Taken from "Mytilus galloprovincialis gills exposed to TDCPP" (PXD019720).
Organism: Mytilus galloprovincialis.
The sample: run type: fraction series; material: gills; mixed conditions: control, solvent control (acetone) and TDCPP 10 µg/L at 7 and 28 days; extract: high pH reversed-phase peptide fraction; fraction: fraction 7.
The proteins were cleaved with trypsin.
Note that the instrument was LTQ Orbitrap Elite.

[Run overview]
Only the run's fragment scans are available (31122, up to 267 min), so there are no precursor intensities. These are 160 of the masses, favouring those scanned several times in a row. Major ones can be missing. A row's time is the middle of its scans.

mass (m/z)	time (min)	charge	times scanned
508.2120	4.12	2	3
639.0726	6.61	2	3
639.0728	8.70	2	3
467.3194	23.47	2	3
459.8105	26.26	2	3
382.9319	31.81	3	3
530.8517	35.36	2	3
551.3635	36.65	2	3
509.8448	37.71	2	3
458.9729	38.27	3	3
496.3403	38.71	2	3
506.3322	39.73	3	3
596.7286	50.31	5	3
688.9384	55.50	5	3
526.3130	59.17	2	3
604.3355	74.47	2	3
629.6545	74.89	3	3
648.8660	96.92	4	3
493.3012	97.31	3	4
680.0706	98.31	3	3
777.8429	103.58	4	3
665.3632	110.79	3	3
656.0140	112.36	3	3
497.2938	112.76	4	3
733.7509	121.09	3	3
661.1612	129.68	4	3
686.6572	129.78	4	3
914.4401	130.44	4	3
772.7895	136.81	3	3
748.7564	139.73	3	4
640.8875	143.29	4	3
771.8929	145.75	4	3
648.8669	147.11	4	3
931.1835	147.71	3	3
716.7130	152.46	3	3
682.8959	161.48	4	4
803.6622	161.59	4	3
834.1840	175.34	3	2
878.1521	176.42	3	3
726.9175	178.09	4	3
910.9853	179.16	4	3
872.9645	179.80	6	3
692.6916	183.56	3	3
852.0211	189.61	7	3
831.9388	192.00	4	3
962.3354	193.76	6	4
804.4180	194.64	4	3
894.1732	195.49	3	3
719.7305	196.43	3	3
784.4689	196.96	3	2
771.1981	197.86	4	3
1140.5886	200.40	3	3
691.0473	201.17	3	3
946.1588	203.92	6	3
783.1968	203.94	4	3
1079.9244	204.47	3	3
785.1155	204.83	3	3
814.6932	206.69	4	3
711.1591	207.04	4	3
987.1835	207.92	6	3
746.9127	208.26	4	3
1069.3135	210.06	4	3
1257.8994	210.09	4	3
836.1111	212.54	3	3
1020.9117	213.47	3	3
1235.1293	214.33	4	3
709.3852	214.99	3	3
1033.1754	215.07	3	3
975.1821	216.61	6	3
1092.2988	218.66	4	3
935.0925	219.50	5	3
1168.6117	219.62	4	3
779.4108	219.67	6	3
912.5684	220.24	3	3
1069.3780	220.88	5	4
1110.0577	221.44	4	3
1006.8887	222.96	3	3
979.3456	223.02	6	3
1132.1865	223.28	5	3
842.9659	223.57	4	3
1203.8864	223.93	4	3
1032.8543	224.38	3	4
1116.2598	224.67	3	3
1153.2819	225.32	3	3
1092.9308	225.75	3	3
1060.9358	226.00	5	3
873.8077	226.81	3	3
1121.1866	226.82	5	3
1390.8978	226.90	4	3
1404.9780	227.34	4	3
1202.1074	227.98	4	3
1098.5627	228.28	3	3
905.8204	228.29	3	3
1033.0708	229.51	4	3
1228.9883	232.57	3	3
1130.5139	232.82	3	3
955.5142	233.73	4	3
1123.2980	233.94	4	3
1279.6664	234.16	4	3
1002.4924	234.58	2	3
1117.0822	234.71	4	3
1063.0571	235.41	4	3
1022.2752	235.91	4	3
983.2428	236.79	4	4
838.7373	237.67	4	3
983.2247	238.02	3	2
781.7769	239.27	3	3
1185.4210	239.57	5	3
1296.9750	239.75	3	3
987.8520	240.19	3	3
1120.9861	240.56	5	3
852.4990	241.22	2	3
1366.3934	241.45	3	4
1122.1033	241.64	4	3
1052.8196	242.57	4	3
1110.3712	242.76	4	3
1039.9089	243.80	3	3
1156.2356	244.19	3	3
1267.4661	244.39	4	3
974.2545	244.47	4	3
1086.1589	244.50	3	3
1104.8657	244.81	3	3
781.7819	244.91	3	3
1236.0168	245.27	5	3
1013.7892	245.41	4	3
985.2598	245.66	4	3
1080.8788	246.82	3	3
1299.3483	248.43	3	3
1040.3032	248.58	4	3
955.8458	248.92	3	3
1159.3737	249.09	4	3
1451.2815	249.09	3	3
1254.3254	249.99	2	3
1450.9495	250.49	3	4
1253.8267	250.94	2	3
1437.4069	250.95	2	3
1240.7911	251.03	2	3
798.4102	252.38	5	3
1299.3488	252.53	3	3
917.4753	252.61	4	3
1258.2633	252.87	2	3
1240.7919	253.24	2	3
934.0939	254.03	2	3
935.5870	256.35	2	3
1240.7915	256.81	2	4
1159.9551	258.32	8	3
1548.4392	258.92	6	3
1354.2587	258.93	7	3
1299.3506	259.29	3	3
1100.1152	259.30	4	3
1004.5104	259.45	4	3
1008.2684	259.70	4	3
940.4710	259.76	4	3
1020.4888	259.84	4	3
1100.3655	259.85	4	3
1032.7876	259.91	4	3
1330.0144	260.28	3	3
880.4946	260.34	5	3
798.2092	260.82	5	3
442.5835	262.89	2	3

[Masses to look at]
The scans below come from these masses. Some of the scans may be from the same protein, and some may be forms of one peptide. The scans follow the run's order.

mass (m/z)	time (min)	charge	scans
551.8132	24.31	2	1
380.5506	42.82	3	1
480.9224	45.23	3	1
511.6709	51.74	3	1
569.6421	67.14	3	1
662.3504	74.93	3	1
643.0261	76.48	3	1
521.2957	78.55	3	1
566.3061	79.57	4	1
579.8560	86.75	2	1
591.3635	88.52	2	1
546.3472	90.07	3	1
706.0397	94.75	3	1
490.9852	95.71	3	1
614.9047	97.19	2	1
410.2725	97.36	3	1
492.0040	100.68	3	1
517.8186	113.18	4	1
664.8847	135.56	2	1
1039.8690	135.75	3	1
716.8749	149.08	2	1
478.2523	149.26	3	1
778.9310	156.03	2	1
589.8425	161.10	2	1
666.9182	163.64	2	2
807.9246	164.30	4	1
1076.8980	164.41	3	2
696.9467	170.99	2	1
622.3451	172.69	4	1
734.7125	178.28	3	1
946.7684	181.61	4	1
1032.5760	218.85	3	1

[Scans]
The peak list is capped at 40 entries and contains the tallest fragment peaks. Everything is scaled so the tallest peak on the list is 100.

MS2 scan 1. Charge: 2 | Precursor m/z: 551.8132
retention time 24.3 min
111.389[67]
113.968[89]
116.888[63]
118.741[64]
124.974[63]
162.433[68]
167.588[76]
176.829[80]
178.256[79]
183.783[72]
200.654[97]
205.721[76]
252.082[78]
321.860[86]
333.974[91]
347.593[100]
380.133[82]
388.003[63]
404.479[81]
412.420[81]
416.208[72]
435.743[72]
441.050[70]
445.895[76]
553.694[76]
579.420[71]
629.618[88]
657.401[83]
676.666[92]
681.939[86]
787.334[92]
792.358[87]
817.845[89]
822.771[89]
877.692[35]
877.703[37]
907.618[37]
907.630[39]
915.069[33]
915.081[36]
Identified fragments: nothing assigned
ID: unknown

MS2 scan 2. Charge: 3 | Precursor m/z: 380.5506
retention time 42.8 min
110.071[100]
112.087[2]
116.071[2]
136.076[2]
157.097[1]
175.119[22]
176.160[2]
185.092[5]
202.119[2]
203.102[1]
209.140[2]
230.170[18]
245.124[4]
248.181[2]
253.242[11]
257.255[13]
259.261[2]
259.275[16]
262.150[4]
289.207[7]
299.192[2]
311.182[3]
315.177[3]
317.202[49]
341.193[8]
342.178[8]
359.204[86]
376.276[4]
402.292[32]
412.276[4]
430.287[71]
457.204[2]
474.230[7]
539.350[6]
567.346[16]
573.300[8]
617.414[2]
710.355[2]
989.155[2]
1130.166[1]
Identified fragments: {"175.119": "y(1)", "262.150": "y(2)", "359.204": "y(3)", "474.230": "y(4)", "573.300": "y(5)", "710.355": "y(6)", "317.202": "b(1)", "430.287": "b(2)", "567.346": "b(3)", "245.124": "y(2)-NH3", "341.193": "y(3)-H2O", "342.178": "y(3)-NH3", "457.204": "y(4)-NH3", "412.276": "b(2)-H2O", "289.207": "a(1)", "402.292": "a(2)", "539.350": "a(3)", "157.097": "internal PS-CO", "185.092": "internal PS", "110.071": "immonium H", "112.087": "immonium R-NH3", "230.170": "cleaved tag"}
ID: [TMT6plex]-SLHVDPSR, secure

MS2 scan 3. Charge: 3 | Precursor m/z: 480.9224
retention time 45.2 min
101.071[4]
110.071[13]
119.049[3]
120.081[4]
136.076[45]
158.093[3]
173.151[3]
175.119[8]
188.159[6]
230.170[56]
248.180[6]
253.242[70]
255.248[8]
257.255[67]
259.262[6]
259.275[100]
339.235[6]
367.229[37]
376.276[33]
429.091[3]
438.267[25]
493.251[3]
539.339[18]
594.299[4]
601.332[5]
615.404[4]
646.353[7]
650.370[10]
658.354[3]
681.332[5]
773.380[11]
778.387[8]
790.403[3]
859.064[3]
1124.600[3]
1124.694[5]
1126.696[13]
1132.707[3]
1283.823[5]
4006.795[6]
Identified fragments: nothing assigned
ID: unassigned

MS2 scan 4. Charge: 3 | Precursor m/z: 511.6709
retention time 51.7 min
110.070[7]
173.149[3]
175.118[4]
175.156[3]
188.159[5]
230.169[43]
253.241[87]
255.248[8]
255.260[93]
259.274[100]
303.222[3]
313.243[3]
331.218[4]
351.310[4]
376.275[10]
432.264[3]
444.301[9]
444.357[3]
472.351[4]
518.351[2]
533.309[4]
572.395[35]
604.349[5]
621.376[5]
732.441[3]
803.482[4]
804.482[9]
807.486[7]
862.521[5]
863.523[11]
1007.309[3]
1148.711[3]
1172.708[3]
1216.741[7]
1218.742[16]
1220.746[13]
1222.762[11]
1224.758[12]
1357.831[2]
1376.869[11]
Identified fragments: {"376.275": "y(1)", "572.395": "y(3)", "331.218": "b(1)", "432.264": "b(2)", "533.309": "b(3)", "604.349": "b(4)", "303.222": "a(1)", "230.169": "cleaved tag"}
ID: [TMT6plex]-TTTAK[TMT6plex]PVK[TMT6plex], probable

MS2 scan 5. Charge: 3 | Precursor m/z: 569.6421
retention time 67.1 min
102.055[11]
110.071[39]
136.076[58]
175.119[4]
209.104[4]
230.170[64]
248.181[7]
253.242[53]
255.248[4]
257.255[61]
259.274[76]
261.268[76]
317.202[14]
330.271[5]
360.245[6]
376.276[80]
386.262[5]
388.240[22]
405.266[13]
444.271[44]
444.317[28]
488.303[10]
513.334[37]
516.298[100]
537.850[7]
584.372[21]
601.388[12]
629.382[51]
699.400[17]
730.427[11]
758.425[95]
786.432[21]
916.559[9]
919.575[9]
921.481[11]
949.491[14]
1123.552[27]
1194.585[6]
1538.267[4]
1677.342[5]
Identified fragments: {"376.276": "y(1)", "513.334": "y(2)", "584.372": "y(3)", "699.400": "y(4)", "786.432": "y(5)", "949.491": "y(6)", "317.202": "b(1)", "388.240": "b(2)", "516.298": "b(3)", "629.382": "b(4)", "758.425": "b(5)", "921.481": "b(6)", "1123.552": "b(8)", "1194.585": "b(9)", "360.245": "a(2)", "488.303": "a(3)", "601.388": "a(4)", "730.427": "a(5)", "209.104": "internal AH", "102.055": "immonium E", "110.071": "immonium H", "136.076": "immonium Y", "230.170": "cleaved tag"}
ID: [TMT6plex]-SAQLEYSDAHK[TMT6plex], secure

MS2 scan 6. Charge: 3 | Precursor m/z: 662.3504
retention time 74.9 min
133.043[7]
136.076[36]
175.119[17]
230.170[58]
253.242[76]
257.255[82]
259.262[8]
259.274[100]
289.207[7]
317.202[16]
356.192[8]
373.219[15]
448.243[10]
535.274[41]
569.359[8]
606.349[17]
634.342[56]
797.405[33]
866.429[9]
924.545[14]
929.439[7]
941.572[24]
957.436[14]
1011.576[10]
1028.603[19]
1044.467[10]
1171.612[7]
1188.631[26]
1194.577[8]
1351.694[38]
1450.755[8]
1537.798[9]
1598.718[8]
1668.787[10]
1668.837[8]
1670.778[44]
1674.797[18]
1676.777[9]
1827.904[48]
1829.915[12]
Identified fragments: {"175.119": "y(1)", "373.219": "y(3)", "941.572": "y(6)", "1028.603": "y(7)", "1188.631": "y(8)", "1351.694": "y(9)", "1450.755": "y(10)", "1537.798": "y(11)", "1668.837": "y(12)", "317.202": "b(1)", "448.243": "b(2)", "535.274": "b(3)", "634.342": "b(4)", "797.405": "b(5)", "957.436": "b(6)", "1044.467": "b(7)", "356.192": "y(3)-NH3", "924.545": "y(6)-NH3", "1011.576": "y(7)-NH3", "1171.612": "y(8)-NH3", "289.207": "a(1)", "606.349": "a(4)", "929.439": "a(6)", "569.359": "internal PNK[TMT6plex]", "133.043": "immonium C(cam)", "136.076": "immonium Y", "230.170": "cleaved tag"}
ID: [TMT6plex]-SMSVYC[Carbamidomethyl]SPNK[TMT6plex]PTR, secure

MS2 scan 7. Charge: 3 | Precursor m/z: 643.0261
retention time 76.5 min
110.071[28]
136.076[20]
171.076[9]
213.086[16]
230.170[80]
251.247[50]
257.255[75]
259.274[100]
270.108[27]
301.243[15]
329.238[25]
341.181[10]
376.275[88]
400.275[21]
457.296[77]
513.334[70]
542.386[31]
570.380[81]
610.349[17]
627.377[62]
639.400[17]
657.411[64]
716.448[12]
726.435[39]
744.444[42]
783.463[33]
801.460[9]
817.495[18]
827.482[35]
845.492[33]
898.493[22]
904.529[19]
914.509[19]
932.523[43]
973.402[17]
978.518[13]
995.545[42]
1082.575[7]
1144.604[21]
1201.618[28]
Identified fragments: {"376.275": "y(1)", "513.334": "y(2)", "627.377": "y(3)", "783.463": "y(5)", "898.493": "y(6)", "995.545": "y(7)", "1082.575": "y(8)", "329.238": "b(1)", "400.275": "b(2)", "457.296": "b(3)", "570.380": "b(4)", "657.411": "b(5)", "744.444": "b(6)", "845.492": "b(7)", "932.523": "b(8)", "1144.604": "b(10)", "1201.618": "b(11)", "610.349": "y(3)-NH3", "978.518": "y(7)-NH3", "639.400": "b(5)-H2O", "827.482": "b(7)-H2O", "914.509": "b(8)-H2O", "301.243": "a(1)", "542.386": "a(4)", "716.448": "a(6)", "817.495": "a(7)", "904.529": "a(8)", "213.086": "internal PD", "270.108": "internal PDG", "110.071": "immonium H", "230.170": "cleaved tag"}
ID: [TMT6plex]-VAGISSTSPDGVNHK[TMT6plex], secure

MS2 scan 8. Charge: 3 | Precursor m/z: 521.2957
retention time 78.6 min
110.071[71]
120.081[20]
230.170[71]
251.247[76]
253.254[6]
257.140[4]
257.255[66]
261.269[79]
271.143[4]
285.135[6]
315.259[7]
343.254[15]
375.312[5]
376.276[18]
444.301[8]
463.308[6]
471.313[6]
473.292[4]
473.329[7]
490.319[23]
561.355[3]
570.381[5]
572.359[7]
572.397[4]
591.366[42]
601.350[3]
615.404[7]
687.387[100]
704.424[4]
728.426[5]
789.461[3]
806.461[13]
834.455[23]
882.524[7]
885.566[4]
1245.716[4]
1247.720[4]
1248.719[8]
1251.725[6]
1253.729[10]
Identified fragments: {"376.276": "y(1)", "490.319": "y(2)", "591.366": "y(3)", "728.426": "y(4)", "343.254": "b(1)", "444.301": "b(2)", "572.359": "b(3)", "687.387": "b(4)", "834.455": "b(5)", "473.292": "y(2)-NH3", "315.259": "a(1)", "806.461": "a(5)", "257.140": "internal FH-CO", "285.135": "internal FH", "110.071": "immonium H", "120.081": "immonium F", "230.170": "cleaved tag"}
ID: [TMT6plex]-LTQDFHTNK[TMT6plex], secure

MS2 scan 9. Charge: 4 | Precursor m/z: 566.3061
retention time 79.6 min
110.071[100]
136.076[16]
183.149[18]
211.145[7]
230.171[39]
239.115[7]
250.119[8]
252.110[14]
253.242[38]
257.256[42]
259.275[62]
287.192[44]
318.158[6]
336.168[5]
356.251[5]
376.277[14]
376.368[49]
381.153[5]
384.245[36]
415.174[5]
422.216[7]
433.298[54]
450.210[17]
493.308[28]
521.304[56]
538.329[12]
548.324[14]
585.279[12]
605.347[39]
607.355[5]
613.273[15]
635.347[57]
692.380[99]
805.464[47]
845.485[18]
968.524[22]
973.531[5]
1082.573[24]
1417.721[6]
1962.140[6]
Identified fragments: {"376.277": "y(1)", "433.298": "y(2)", "548.324": "y(3)", "605.347": "y(4)", "692.380": "y(5)", "805.464": "y(6)", "968.524": "y(7)", "1082.573": "y(8)", "1417.721": "y(11)", "287.192": "b(1)", "384.245": "b(2)", "521.304": "b(3)", "635.347": "b(4)", "845.485": "b(6)", "356.251": "a(2)", "493.308": "a(3)", "607.355": "a(4)", "183.149": "internal PI-CO", "211.145": "internal PI", "239.115": "internal TH", "252.110": "internal HN", "318.158": "internal PTH-H2O", "336.168": "internal PTH", "415.174": "internal HNY", "450.210": "internal PTHN", "613.273": "internal PTHNY", "110.071": "immonium H", "136.076": "immonium Y", "230.171": "cleaved tag"}
ID: [TMT6plex]-GPHNPIPTHNYLSGDGK[TMT6plex], secure

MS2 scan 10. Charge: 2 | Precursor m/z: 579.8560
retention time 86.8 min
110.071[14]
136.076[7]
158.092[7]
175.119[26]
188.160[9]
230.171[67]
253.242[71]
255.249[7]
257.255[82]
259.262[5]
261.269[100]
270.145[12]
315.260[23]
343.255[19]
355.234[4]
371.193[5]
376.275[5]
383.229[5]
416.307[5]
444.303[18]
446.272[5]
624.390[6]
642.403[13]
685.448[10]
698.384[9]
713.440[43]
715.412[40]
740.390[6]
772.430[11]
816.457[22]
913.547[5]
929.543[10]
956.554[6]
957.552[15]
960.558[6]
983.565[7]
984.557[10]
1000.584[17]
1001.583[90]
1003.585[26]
Identified fragments: {"175.119": "y(1)", "446.272": "y(4)", "715.412": "y(7)", "816.457": "y(8)", "343.255": "b(1)", "444.303": "b(2)", "642.403": "b(4)", "713.440": "b(5)", "158.092": "y(1)-NH3", "698.384": "y(7)-NH3", "624.390": "b(4)-H2O", "315.260": "a(1)", "416.307": "a(2)", "685.448": "a(5)", "270.145": "internal PTA", "371.193": "internal TPTA", "383.229": "internal PTAI", "230.171": "cleaved tag"}
ID: [TMT6plex]-LTPTAISAR, secure

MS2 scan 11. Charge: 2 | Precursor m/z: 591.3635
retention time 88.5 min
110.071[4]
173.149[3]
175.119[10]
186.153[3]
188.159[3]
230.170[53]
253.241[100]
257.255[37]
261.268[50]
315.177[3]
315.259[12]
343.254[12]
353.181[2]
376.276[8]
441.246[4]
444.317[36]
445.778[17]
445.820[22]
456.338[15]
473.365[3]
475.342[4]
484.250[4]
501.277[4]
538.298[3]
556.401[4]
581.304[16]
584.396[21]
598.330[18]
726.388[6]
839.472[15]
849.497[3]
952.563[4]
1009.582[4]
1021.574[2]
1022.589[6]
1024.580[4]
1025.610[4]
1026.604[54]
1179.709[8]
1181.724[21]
Identified fragments: nothing assigned
ID: unidentified

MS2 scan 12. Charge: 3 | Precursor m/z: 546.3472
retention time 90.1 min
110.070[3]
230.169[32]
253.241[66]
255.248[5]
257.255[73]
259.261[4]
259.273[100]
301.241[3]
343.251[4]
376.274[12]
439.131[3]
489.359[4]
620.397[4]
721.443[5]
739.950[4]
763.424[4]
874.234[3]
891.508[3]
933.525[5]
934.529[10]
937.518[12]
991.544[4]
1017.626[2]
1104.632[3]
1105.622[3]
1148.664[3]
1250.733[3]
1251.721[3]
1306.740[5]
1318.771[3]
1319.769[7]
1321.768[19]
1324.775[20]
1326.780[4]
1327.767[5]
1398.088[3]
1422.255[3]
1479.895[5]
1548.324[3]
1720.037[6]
Identified fragments: {"376.274": "y(1)", "489.359": "y(2)", "620.397": "y(3)", "721.443": "y(4)", "937.518": "y(6)", "343.251": "b(1)", "1017.626": "b(5)", "1148.664": "b(6)", "230.169": "cleaved tag"}
ID: [TMT6plex]-LK[TMT6plex]SETMIK[TMT6plex], probable

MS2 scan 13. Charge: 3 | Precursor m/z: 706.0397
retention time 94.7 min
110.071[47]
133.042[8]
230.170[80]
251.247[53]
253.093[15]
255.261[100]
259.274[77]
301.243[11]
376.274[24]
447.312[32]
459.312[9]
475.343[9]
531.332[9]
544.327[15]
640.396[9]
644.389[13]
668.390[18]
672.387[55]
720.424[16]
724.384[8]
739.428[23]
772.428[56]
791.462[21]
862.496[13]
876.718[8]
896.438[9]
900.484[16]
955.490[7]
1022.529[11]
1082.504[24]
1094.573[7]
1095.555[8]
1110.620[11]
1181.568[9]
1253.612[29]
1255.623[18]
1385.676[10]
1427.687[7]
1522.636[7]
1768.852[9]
Identified fragments: {"376.274": "y(1)", "447.312": "y(2)", "720.424": "y(4)", "791.462": "y(5)", "862.496": "y(6)", "1022.529": "y(7)", "544.327": "b(4)", "672.387": "b(5)", "1094.573": "b(9)", "1427.687": "y(11)-NH3", "459.312": "a(3)", "644.389": "a(5)", "110.071": "immonium H", "133.042": "immonium C(cam)", "230.170": "cleaved tag"}
ID: [TMT6plex]-SGIGQHDVAC[Carbamidomethyl]AAC[Carbamidomethyl]LAK[TMT6plex], secure

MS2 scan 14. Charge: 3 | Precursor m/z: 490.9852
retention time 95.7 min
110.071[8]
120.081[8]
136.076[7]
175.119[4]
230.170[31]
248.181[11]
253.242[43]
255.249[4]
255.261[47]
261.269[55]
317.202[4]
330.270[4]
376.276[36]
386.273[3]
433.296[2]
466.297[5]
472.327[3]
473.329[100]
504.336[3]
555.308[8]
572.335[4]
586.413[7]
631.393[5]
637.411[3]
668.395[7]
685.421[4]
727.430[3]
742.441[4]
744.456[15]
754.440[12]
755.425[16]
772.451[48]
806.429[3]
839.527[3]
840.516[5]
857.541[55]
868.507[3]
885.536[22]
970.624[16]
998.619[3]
Identified fragments: {"376.276": "y(1)", "473.329": "y(2)", "586.413": "y(3)", "386.273": "b(1)", "572.335": "b(3)", "685.421": "b(4)", "772.451": "b(5)", "885.536": "b(6)", "998.619": "b(7)", "555.308": "b(3)-NH3", "668.395": "b(4)-NH3", "754.440": "b(5)-H2O", "755.425": "b(5)-NH3", "868.507": "b(6)-NH3", "744.456": "a(5)", "857.541": "a(6)", "970.624": "a(7)", "230.170": "cleaved tag"}
ID: [TMT6plex]-RGELSIIPK[TMT6plex], secure

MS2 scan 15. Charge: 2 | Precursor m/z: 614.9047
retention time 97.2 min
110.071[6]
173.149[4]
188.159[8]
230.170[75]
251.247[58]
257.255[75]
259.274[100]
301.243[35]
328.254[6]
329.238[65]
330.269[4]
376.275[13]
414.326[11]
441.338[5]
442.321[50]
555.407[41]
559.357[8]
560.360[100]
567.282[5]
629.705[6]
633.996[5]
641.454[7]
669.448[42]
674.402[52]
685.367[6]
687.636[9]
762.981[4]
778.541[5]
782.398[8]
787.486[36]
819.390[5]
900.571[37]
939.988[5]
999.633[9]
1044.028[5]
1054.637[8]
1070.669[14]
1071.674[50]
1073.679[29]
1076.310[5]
Identified fragments: {"376.275": "y(1)", "560.360": "y(3)", "674.402": "y(4)", "787.486": "y(5)", "900.571": "y(6)", "329.238": "b(1)", "442.321": "b(2)", "555.407": "b(3)", "669.448": "b(4)", "301.243": "a(1)", "414.326": "a(2)", "641.454": "a(4)", "230.170": "cleaved tag"}
ID: [TMT6plex]-VIINPSK[TMT6plex], secure

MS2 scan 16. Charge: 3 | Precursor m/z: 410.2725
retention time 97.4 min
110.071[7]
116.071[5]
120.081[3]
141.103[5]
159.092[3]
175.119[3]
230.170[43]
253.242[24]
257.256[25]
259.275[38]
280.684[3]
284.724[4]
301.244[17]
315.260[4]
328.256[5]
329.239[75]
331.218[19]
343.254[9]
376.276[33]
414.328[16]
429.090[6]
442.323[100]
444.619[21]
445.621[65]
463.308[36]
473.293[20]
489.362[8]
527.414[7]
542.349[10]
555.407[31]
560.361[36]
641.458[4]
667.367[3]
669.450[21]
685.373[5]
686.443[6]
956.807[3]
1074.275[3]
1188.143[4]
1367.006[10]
Same neutral mass as scan 15, in a different charge state and at about the same time. Recurring here: scan 15's b(1), b(2), b(3), b(4), y(1) and y(3).
Identified fragments: {"376.276": "y(1)", "463.308": "y(2)", "560.361": "y(3)", "280.684": "y(3)++", "329.239": "b(1)", "442.323": "b(2)", "555.407": "b(3)", "669.450": "b(4)", "542.349": "y(3)-H2O", "301.244": "a(1)", "414.328": "a(2)", "527.414": "a(3)", "641.458": "a(4)", "230.170": "cleaved tag"}
ID: [TMT6plex]-VIINPSK[TMT6plex], secure

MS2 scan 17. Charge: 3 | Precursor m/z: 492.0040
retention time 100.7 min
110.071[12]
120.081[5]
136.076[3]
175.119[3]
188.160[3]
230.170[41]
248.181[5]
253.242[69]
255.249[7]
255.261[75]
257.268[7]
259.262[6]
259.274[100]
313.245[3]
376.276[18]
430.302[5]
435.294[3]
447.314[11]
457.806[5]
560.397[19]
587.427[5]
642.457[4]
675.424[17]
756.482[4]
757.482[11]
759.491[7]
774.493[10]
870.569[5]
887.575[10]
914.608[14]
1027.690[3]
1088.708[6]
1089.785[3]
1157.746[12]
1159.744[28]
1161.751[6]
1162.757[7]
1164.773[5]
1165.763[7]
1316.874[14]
Identified fragments: {"376.276": "y(1)", "447.314": "y(2)", "560.397": "y(3)", "675.424": "y(4)", "774.493": "y(5)", "887.575": "y(6)", "587.427": "b(1)", "914.608": "b(4)", "457.806": "b(4)++", "1027.690": "b(5)", "756.482": "y(5)-H2O", "230.170": "cleaved tag"}
ID: [TMT6plex]-K[TMT6plex]LVDLAK[TMT6plex], secure

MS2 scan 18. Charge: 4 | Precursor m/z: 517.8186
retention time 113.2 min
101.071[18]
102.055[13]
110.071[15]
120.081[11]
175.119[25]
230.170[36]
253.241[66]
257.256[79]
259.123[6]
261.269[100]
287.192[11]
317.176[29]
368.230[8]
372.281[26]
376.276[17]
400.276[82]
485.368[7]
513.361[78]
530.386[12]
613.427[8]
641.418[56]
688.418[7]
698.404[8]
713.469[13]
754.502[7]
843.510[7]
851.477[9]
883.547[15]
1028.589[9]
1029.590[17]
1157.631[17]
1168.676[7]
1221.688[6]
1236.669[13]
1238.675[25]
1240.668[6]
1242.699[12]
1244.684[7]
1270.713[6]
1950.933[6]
Identified fragments: {"376.276": "y(1)", "287.192": "b(1)", "400.276": "b(2)", "513.361": "b(3)", "641.418": "b(4)", "754.502": "b(5)", "883.547": "b(6)", "372.281": "a(2)", "485.368": "a(3)", "613.427": "a(4)", "101.071": "immonium Q", "102.055": "immonium E", "110.071": "immonium H", "230.170": "cleaved tag"}
ID: [TMT6plex]-GIIQLEWEHK[TMT6plex]K[TMT6plex], secure

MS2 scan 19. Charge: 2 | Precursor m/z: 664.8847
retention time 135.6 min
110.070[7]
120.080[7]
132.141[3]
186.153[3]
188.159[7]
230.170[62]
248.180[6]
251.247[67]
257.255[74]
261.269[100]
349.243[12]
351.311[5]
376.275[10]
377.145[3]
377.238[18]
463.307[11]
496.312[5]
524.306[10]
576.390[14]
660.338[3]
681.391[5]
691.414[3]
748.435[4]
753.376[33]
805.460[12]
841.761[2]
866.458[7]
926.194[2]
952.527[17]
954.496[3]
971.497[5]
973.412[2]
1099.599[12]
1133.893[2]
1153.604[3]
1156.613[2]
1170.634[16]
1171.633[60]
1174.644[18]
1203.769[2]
Identified fragments: {"376.275": "y(1)", "463.307": "y(2)", "576.390": "y(3)", "691.414": "y(4)", "748.435": "y(5)", "805.460": "y(6)", "952.527": "y(7)", "377.238": "b(1)", "524.306": "b(2)", "753.376": "b(5)", "866.458": "b(6)", "349.243": "a(1)", "496.312": "a(2)", "377.145": "internal FGGD", "120.080": "immonium F", "230.170": "cleaved tag"}
ID: [TMT6plex]-FFGGDLSK[TMT6plex], secure

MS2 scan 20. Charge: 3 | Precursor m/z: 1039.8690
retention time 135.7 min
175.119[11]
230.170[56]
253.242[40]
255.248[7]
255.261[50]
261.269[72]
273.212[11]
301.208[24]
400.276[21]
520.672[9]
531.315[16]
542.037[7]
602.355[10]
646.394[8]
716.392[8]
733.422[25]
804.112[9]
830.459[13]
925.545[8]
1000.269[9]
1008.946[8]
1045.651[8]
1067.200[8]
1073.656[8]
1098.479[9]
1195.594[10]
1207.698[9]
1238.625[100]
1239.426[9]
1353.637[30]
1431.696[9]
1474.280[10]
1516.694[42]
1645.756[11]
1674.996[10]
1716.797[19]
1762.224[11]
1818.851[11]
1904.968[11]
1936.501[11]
Identified fragments: {"175.119": "y(1)", "830.459": "y(7)", "1238.625": "y(11)", "1353.637": "y(12)", "1516.694": "y(13)", "301.208": "b(1)", "400.276": "b(2)", "531.315": "b(3)", "602.355": "b(4)", "716.392": "b(5)", "1073.656": "b(6)", "273.212": "a(1)", "230.170": "cleaved tag"}
ID: [TMT6plex]-AVMANK[TMT6plex]PMTAQYDGYTSC[Carbamidomethyl]PLITAR, probable

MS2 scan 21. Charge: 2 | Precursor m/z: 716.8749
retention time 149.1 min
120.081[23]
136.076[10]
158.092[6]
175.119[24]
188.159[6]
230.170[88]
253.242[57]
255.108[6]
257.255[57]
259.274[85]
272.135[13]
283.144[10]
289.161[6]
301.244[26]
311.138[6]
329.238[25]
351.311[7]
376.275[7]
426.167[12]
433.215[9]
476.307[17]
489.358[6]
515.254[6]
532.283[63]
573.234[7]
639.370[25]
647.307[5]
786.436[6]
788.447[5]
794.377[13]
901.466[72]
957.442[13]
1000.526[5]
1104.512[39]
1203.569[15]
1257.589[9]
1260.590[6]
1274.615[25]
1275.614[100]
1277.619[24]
Identified fragments: {"175.119": "y(1)", "289.161": "y(2)", "433.215": "y(4)", "532.283": "y(5)", "647.307": "y(6)", "794.377": "y(7)", "957.442": "y(8)", "1104.512": "y(9)", "329.238": "b(1)", "476.307": "b(2)", "639.370": "b(3)", "786.436": "b(4)", "901.466": "b(5)", "1000.526": "b(6)", "158.092": "y(1)-NH3", "272.135": "y(2)-NH3", "515.254": "y(5)-NH3", "301.244": "a(1)", "283.144": "internal FY-CO", "311.138": "internal FY", "426.167": "internal YFD", "573.234": "internal FYFD", "120.081": "immonium F", "136.076": "immonium Y", "230.170": "cleaved tag"}
ID: [TMT6plex]-VFYFDVGSNR, secure

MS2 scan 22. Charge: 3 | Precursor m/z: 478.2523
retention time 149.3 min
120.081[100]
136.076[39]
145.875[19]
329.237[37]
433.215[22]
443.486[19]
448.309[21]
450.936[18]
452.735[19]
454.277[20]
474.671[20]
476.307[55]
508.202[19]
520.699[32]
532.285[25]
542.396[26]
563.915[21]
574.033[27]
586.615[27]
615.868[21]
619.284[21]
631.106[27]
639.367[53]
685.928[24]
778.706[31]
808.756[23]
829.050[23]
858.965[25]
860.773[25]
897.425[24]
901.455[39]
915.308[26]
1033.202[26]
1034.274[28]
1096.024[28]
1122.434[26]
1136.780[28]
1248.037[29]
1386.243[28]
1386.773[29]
The same neutral mass as scan 21, at another charge and at about the same time. Recurring here: scan 21's b(1), b(2), b(3), b(5), y(4) and y(5).
Identified fragments: {"433.215": "y(4)", "532.285": "y(5)", "329.237": "b(1)", "476.307": "b(2)", "639.367": "b(3)", "901.455": "b(5)", "448.309": "a(2)", "120.081": "immonium F", "136.076": "immonium Y"}
ID: [TMT6plex]-VFYFDVGSNR, secure

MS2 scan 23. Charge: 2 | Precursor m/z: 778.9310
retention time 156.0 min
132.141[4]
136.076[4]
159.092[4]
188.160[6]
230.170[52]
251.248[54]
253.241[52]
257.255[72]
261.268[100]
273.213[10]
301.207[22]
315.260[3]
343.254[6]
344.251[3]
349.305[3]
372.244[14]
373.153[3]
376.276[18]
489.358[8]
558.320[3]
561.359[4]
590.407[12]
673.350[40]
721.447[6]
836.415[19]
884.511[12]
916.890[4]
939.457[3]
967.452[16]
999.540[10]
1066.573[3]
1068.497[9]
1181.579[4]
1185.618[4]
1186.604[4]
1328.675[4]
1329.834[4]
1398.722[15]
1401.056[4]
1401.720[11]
Identified fragments: {"376.276": "y(1)", "489.358": "y(2)", "590.407": "y(3)", "721.447": "y(4)", "884.511": "y(5)", "999.540": "y(6)", "1185.618": "y(7)", "301.207": "b(1)", "372.244": "b(2)", "558.320": "b(3)", "673.350": "b(4)", "836.415": "b(5)", "967.452": "b(6)", "1068.497": "b(7)", "1181.579": "b(8)", "273.213": "a(1)", "344.251": "a(2)", "939.457": "a(6)", "373.153": "internal AWD", "136.076": "immonium Y", "159.092": "immonium W", "230.170": "cleaved tag"}
ID: [TMT6plex]-AAWDYMTLK[TMT6plex], secure

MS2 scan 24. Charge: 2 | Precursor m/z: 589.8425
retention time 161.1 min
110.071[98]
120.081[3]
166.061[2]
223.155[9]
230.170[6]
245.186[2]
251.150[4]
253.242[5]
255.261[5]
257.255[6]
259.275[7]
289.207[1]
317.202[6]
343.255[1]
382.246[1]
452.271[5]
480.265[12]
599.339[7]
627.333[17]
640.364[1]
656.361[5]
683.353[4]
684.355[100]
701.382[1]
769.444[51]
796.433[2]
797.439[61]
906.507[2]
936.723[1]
Identified fragments: {"245.186": "y(2)", "382.246": "y(3)", "317.202": "b(1)", "480.265": "b(2)", "627.333": "b(3)", "684.355": "b(4)", "797.439": "b(5)", "289.207": "a(1)", "452.271": "a(2)", "599.339": "a(3)", "656.361": "a(4)", "769.444": "a(5)", "223.155": "internal LH-CO", "251.150": "internal LH", "110.071": "immonium H", "120.081": "immonium F", "230.170": "cleaved tag"}
ID: [TMT6plex]-SYFGLHII, secure

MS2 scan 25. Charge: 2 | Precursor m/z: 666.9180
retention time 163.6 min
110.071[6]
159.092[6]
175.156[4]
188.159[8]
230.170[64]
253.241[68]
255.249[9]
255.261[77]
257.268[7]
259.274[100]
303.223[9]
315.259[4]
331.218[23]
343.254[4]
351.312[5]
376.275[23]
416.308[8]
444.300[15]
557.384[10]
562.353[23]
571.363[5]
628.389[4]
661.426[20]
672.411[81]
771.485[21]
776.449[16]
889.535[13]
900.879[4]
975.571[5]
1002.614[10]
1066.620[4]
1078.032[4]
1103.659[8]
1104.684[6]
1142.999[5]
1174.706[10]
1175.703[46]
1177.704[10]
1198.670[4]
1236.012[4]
Identified fragments: {"376.275": "y(1)", "562.353": "y(2)", "661.426": "y(3)", "776.449": "y(4)", "889.535": "y(5)", "1002.614": "y(6)", "331.218": "b(1)", "444.300": "b(2)", "557.384": "b(3)", "672.411": "b(4)", "771.485": "b(5)", "303.223": "a(1)", "416.308": "a(2)", "159.092": "immonium W", "230.170": "cleaved tag"}
ID: [TMT6plex]-TLLDVWK[TMT6plex], secure

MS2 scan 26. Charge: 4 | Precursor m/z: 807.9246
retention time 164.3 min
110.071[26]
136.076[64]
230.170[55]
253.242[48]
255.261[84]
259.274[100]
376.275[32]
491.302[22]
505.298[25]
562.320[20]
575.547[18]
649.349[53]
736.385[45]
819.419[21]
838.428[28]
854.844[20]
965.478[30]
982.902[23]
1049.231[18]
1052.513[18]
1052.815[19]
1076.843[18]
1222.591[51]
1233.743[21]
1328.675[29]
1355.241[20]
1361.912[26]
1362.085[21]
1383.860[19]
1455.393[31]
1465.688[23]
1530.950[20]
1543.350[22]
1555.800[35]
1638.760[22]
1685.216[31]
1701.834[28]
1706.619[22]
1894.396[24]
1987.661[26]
Identified fragments: {"376.275": "y(1)", "491.302": "y(2)", "505.298": "b(2)", "562.320": "b(3)", "649.349": "b(4)", "736.385": "b(5)", "965.478": "b(7)", "1052.513": "b(8)", "819.419": "b(6)-H2O", "1222.591": "b(10)-H2O", "136.076": "immonium Y", "230.170": "cleaved tag"}
ID: [TMT6plex]-FQGSSTQSTSYIGAVFNFNK[TMT6plex]DDK[TMT6plex], probable

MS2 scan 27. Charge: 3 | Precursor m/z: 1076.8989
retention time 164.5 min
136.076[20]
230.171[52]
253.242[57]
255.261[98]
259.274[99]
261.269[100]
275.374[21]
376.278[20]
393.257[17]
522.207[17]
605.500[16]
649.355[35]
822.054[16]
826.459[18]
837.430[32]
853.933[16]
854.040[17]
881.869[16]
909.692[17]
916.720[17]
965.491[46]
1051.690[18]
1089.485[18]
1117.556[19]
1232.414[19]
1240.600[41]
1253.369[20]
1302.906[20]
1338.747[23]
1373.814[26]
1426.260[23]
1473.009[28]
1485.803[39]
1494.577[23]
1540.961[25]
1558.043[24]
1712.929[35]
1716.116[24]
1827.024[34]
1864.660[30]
Same neutral mass as scan 26, at another charge and at about the same time. Shared peaks include that scan's b(4), b(7) and y(1).
Identified fragments: {"376.278": "y(1)", "1338.747": "y(7)", "1485.803": "y(8)", "1712.929": "y(11)", "649.355": "b(4)", "837.430": "b(6)", "965.491": "b(7)", "1240.600": "b(10)", "136.076": "immonium Y", "230.171": "cleaved tag"}
ID: [TMT6plex]-FQGSSTQSTSYIGAVFNFNK[TMT6plex]DDK[TMT6plex], probable

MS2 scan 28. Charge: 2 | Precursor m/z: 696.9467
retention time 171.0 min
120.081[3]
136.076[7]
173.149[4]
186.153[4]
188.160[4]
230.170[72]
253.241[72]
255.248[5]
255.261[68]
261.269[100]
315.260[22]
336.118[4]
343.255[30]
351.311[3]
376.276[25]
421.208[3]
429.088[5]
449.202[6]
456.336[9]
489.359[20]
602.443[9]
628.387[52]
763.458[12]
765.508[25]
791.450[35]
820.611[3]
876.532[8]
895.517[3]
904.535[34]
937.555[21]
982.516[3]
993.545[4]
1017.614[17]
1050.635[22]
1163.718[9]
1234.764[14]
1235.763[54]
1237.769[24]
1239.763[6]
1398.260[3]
Identified fragments: {"376.276": "y(1)", "489.359": "y(2)", "602.443": "y(3)", "765.508": "y(4)", "937.555": "y(6)", "1050.635": "y(7)", "343.255": "b(1)", "456.336": "b(2)", "628.387": "b(4)", "791.450": "b(5)", "904.535": "b(6)", "1017.614": "b(7)", "315.260": "a(1)", "763.458": "a(5)", "336.118": "internal GDY", "449.202": "internal LGDY", "136.076": "immonium Y", "230.170": "cleaved tag"}
ID: [TMT6plex]-LLGDYLLK[TMT6plex], secure

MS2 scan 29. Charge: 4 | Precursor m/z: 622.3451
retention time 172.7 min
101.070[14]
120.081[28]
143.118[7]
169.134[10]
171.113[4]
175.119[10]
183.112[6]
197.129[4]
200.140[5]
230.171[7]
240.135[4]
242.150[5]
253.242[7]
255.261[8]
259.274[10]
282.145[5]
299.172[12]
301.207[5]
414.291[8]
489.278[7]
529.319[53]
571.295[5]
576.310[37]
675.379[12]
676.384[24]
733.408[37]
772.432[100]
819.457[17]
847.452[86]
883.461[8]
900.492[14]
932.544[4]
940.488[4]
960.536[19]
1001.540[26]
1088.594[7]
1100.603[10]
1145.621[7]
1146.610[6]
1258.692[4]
Identified fragments: {"175.119": "y(1)", "489.278": "y(4)", "576.310": "y(5)", "675.379": "y(6)", "772.432": "y(7)", "900.492": "y(8)", "1001.540": "y(9)", "1100.603": "y(10)", "301.207": "b(1)", "414.291": "b(2)", "529.319": "b(3)", "676.384": "b(4)", "733.408": "b(5)", "847.452": "b(6)", "960.536": "b(7)", "1088.594": "b(8)", "1145.621": "b(9)", "1258.692": "b(10)", "883.461": "y(8)-NH3", "819.457": "a(6)", "932.544": "a(7)", "143.118": "internal GL-CO", "169.134": "internal PV-CO", "171.113": "internal GL", "197.129": "internal PV", "242.150": "internal LQ", "299.172": "internal LQG", "101.070": "immonium Q", "120.081": "immonium F", "230.171": "cleaved tag"}
ID: [TMT6plex]-ALDFGNLQGLQVTQPVSSVQR, secure

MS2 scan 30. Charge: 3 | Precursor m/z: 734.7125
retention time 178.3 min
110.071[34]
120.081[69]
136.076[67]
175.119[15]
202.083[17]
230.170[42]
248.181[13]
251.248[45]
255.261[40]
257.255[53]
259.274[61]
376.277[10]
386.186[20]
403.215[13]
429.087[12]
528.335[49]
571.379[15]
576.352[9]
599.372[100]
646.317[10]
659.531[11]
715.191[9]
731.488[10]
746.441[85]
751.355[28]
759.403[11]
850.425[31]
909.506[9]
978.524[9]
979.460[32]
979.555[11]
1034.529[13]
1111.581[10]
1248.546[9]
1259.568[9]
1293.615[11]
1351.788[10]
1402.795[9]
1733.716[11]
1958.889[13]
Identified fragments: {"175.119": "y(1)", "403.215": "y(3)", "751.355": "y(6)", "850.425": "y(7)", "979.460": "y(8)", "1293.615": "y(11)", "528.335": "b(3)", "599.372": "b(4)", "746.441": "b(5)", "909.506": "b(6)", "386.186": "y(3)-NH3", "978.524": "b(7)-H2O", "571.379": "a(4)", "202.083": "internal SN", "120.081": "immonium F", "136.076": "immonium Y", "230.170": "cleaved tag"}
ID: [TMT6plex]-AVQAFYSNLEVSNFPMR, secure

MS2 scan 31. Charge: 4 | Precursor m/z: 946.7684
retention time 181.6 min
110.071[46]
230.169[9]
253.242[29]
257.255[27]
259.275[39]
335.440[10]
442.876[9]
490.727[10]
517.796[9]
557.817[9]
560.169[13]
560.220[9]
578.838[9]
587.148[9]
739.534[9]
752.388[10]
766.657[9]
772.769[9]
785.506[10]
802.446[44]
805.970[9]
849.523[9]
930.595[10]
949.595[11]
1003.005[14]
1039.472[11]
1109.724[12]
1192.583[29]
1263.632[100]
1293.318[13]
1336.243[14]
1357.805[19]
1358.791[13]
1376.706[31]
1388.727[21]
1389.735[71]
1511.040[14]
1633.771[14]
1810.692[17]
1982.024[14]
Identified fragments: {"802.446": "y(8)", "1192.583": "y(11)", "1263.632": "y(12)", "1376.706": "y(13)", "930.595": "b(4)", "1357.805": "b(9)", "110.071": "immonium H", "230.169": "cleaved tag"}
ID: [TMT6plex]-K[TMT6plex]ITEAGGIELFVGGIGPDGHIAFNEPGSSLVSR selected as M+1, uncertain

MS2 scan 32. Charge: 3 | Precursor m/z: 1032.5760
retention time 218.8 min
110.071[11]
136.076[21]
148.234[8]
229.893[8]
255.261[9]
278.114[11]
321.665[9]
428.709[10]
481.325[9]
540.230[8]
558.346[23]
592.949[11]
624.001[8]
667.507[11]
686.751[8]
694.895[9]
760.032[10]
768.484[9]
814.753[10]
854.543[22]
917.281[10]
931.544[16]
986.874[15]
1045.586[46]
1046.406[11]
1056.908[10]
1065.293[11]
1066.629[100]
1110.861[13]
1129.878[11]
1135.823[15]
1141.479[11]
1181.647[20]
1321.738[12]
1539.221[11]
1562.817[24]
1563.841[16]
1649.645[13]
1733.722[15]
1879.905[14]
Identified fragments: {"854.543": "y(8)", "1066.629": "y(10)", "1181.647": "y(11)", "1562.817": "y(14)", "558.346": "b(3)", "768.484": "b(5)", "931.544": "b(6)", "1045.586": "b(7)", "1321.738": "b(9)", "278.114": "internal YN", "110.071": "immonium H", "136.076": "immonium Y"}
ID: [TMT6plex]-TINPLYNYILVPFHDPDIGPVIVTR, probable

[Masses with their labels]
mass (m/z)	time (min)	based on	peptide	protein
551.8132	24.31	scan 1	no label	-
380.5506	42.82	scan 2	[TMT6plex]-SLHVDPSR	Neutral cholesterol ester hydrolase 1 (A0A8B6DVU5)
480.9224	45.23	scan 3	no label	-
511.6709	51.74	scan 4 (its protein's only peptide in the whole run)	[TMT6plex]-TTTAK[TMT6plex]PVK[TMT6plex]	Tripartite motif-containing protein 33 (A0A8B6G438) (rests on one peptide)
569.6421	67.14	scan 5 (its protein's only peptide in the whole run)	[TMT6plex]-SAQLEYSDAHK[TMT6plex]	26S proteasome regulatory subunit RPN3 (A0A8B6GHX0) (rests on one peptide)
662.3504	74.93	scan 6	[TMT6plex]-SMSVYC[Carbamidomethyl]SPNK[TMT6plex]PTR	Calcium-transporting ATPase (A0A8B6G4H0)
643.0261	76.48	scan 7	[TMT6plex]-VAGISSTSPDGVNHK[TMT6plex]	a variant or close relative of Tumor necrosis factor ligand superfamily member 10 (A0A8B6DWZ2)
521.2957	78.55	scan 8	[TMT6plex]-LTQDFHTNK[TMT6plex]	Small ribosomal subunit protein eS17 (A0A8B6CSI5)
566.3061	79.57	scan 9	[TMT6plex]-GPHNPIPTHNYLSGDGK[TMT6plex]	Uncharacterized protein (A0A8B6F9E0)
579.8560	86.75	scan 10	[TMT6plex]-LTPTAISAR	Hemicentin (A0A8B6H3R2)
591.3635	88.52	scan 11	no label	-
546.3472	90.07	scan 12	[TMT6plex]-LK[TMT6plex]SETMIK[TMT6plex]	Uncharacterized protein (A0A8B6GBU1)
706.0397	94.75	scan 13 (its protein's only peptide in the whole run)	[TMT6plex]-SGIGQHDVAC[Carbamidomethyl]AAC[Carbamidomethyl]LAK[TMT6plex]	Uncharacterized protein (A0A8B6GGP4) (rests on one peptide)
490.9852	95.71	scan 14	[TMT6plex]-RGELSIIPK[TMT6plex]	Lysine--tRNA ligase (A0A8B6BYC8)
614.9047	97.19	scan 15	[TMT6plex]-VIINPSK[TMT6plex]	Tumor necrosis factor ligand superfamily member 10 (A0A8B6DWZ2)
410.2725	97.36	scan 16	[TMT6plex]-VIINPSK[TMT6plex]	Tumor necrosis factor ligand superfamily member 10 (A0A8B6DWZ2)
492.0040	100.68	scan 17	[TMT6plex]-K[TMT6plex]LVDLAK[TMT6plex]	Cilia- and flagella-associated protein 43 (A0A8B6DYY6)
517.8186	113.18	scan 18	[TMT6plex]-GIIQLEWEHK[TMT6plex]K[TMT6plex]	Cilia- and flagella-associated protein 43 (A0A8B6DYY6)
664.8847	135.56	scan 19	[TMT6plex]-FFGGDLSK[TMT6plex]	Glucosamine-6-phosphate isomerase (A0A8B6CYQ8)
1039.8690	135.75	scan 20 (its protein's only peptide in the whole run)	[TMT6plex]-AVMANK[TMT6plex]PMTAQYDGYTSC[Carbamidomethyl]PLITAR	Sulfide:quinone oxidoreductase, mitochondrial (A0A8B6H7H1) (rests on one peptide)
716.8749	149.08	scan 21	[TMT6plex]-VFYFDVGSNR	Uncharacterized protein (A0A8B6GBU1)
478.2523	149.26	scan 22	[TMT6plex]-VFYFDVGSNR	Uncharacterized protein (A0A8B6GBU1)
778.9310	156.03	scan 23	[TMT6plex]-AAWDYMTLK[TMT6plex]	B box-type domain-containing protein (A0A8B6BXJ1)
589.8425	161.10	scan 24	[TMT6plex]-SYFGLHII	Tumor necrosis factor ligand superfamily member 10 (A0A8B6DWZ2)
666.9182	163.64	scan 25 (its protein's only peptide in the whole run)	[TMT6plex]-TLLDVWK[TMT6plex]	Rho GTPase-activating protein 12/27 (A0A8B6E9F3) (rests on one peptide)
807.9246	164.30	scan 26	[TMT6plex]-FQGSSTQSTSYIGAVFNFNK[TMT6plex]DDK[TMT6plex]	a variant or close relative of Tumor necrosis factor ligand superfamily member 10 (A0A8B6DWZ2)
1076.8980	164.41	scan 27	[TMT6plex]-FQGSSTQSTSYIGAVFNFNK[TMT6plex]DDK[TMT6plex]	a variant or close relative of Tumor necrosis factor ligand superfamily member 10 (A0A8B6DWZ2)
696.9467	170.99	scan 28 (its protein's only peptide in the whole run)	[TMT6plex]-LLGDYLLK[TMT6plex]	Sjoegren syndrome/scleroderma autoantigen 1 (A0A8B6GMR4) (rests on one peptide)
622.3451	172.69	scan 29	[TMT6plex]-ALDFGNLQGLQVTQPVSSVQR	Small ribosomal subunit protein eS17 (A0A8B6CSI5)
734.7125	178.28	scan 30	[TMT6plex]-AVQAFYSNLEVSNFPMR	Cilia- and flagella-associated protein 43 (A0A8B6DYY6)
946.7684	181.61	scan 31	[TMT6plex]-K[TMT6plex]ITEAGGIELFVGGIGPDGHIAFNEPGSSLVSR selected as M+1 (uncertain)	Glucosamine-6-phosphate isomerase (A0A8B6CYQ8), if the peptide is right
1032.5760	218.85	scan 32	[TMT6plex]-TINPLYNYILVPFHDPDIGPVIVTR	Hemicentin (A0A8B6H3R2)

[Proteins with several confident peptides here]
- Scans 7, 15, 16, 24, 26 and 27: 4 peptides of Tumor necrosis factor ligand superfamily member 10 (MGAL_10B073140, A0A8B6DWZ2) or of its close relatives.
- Scans 8 and 29: 2 peptides of Small ribosomal subunit protein eS17 (MGAL_10B054150, A0A8B6CSI5). These scans cover residues 24-32 and 109-129 of its 138 residues.
- Scans 10 and 32: 2 peptides of Hemicentin (MGAL_10B014666, A0A8B6H3R2). These scans cover residues 68-92 and 410-418 of its 570 residues.
- Scans 12, 21 and 22: 2 peptides of Uncharacterized protein (MGAL_10B058180, A0A8B6GBU1). These scans cover residues 198-205 and 286-295 of its 351 residues.
- Scans 17, 18 and 30: 3 peptides of Cilia- and flagella-associated protein 43 (MGAL_10B058930, A0A8B6DYY6). These scans cover residues 959-975, 1561-1571 and 1697-1703 of its 1732 residues.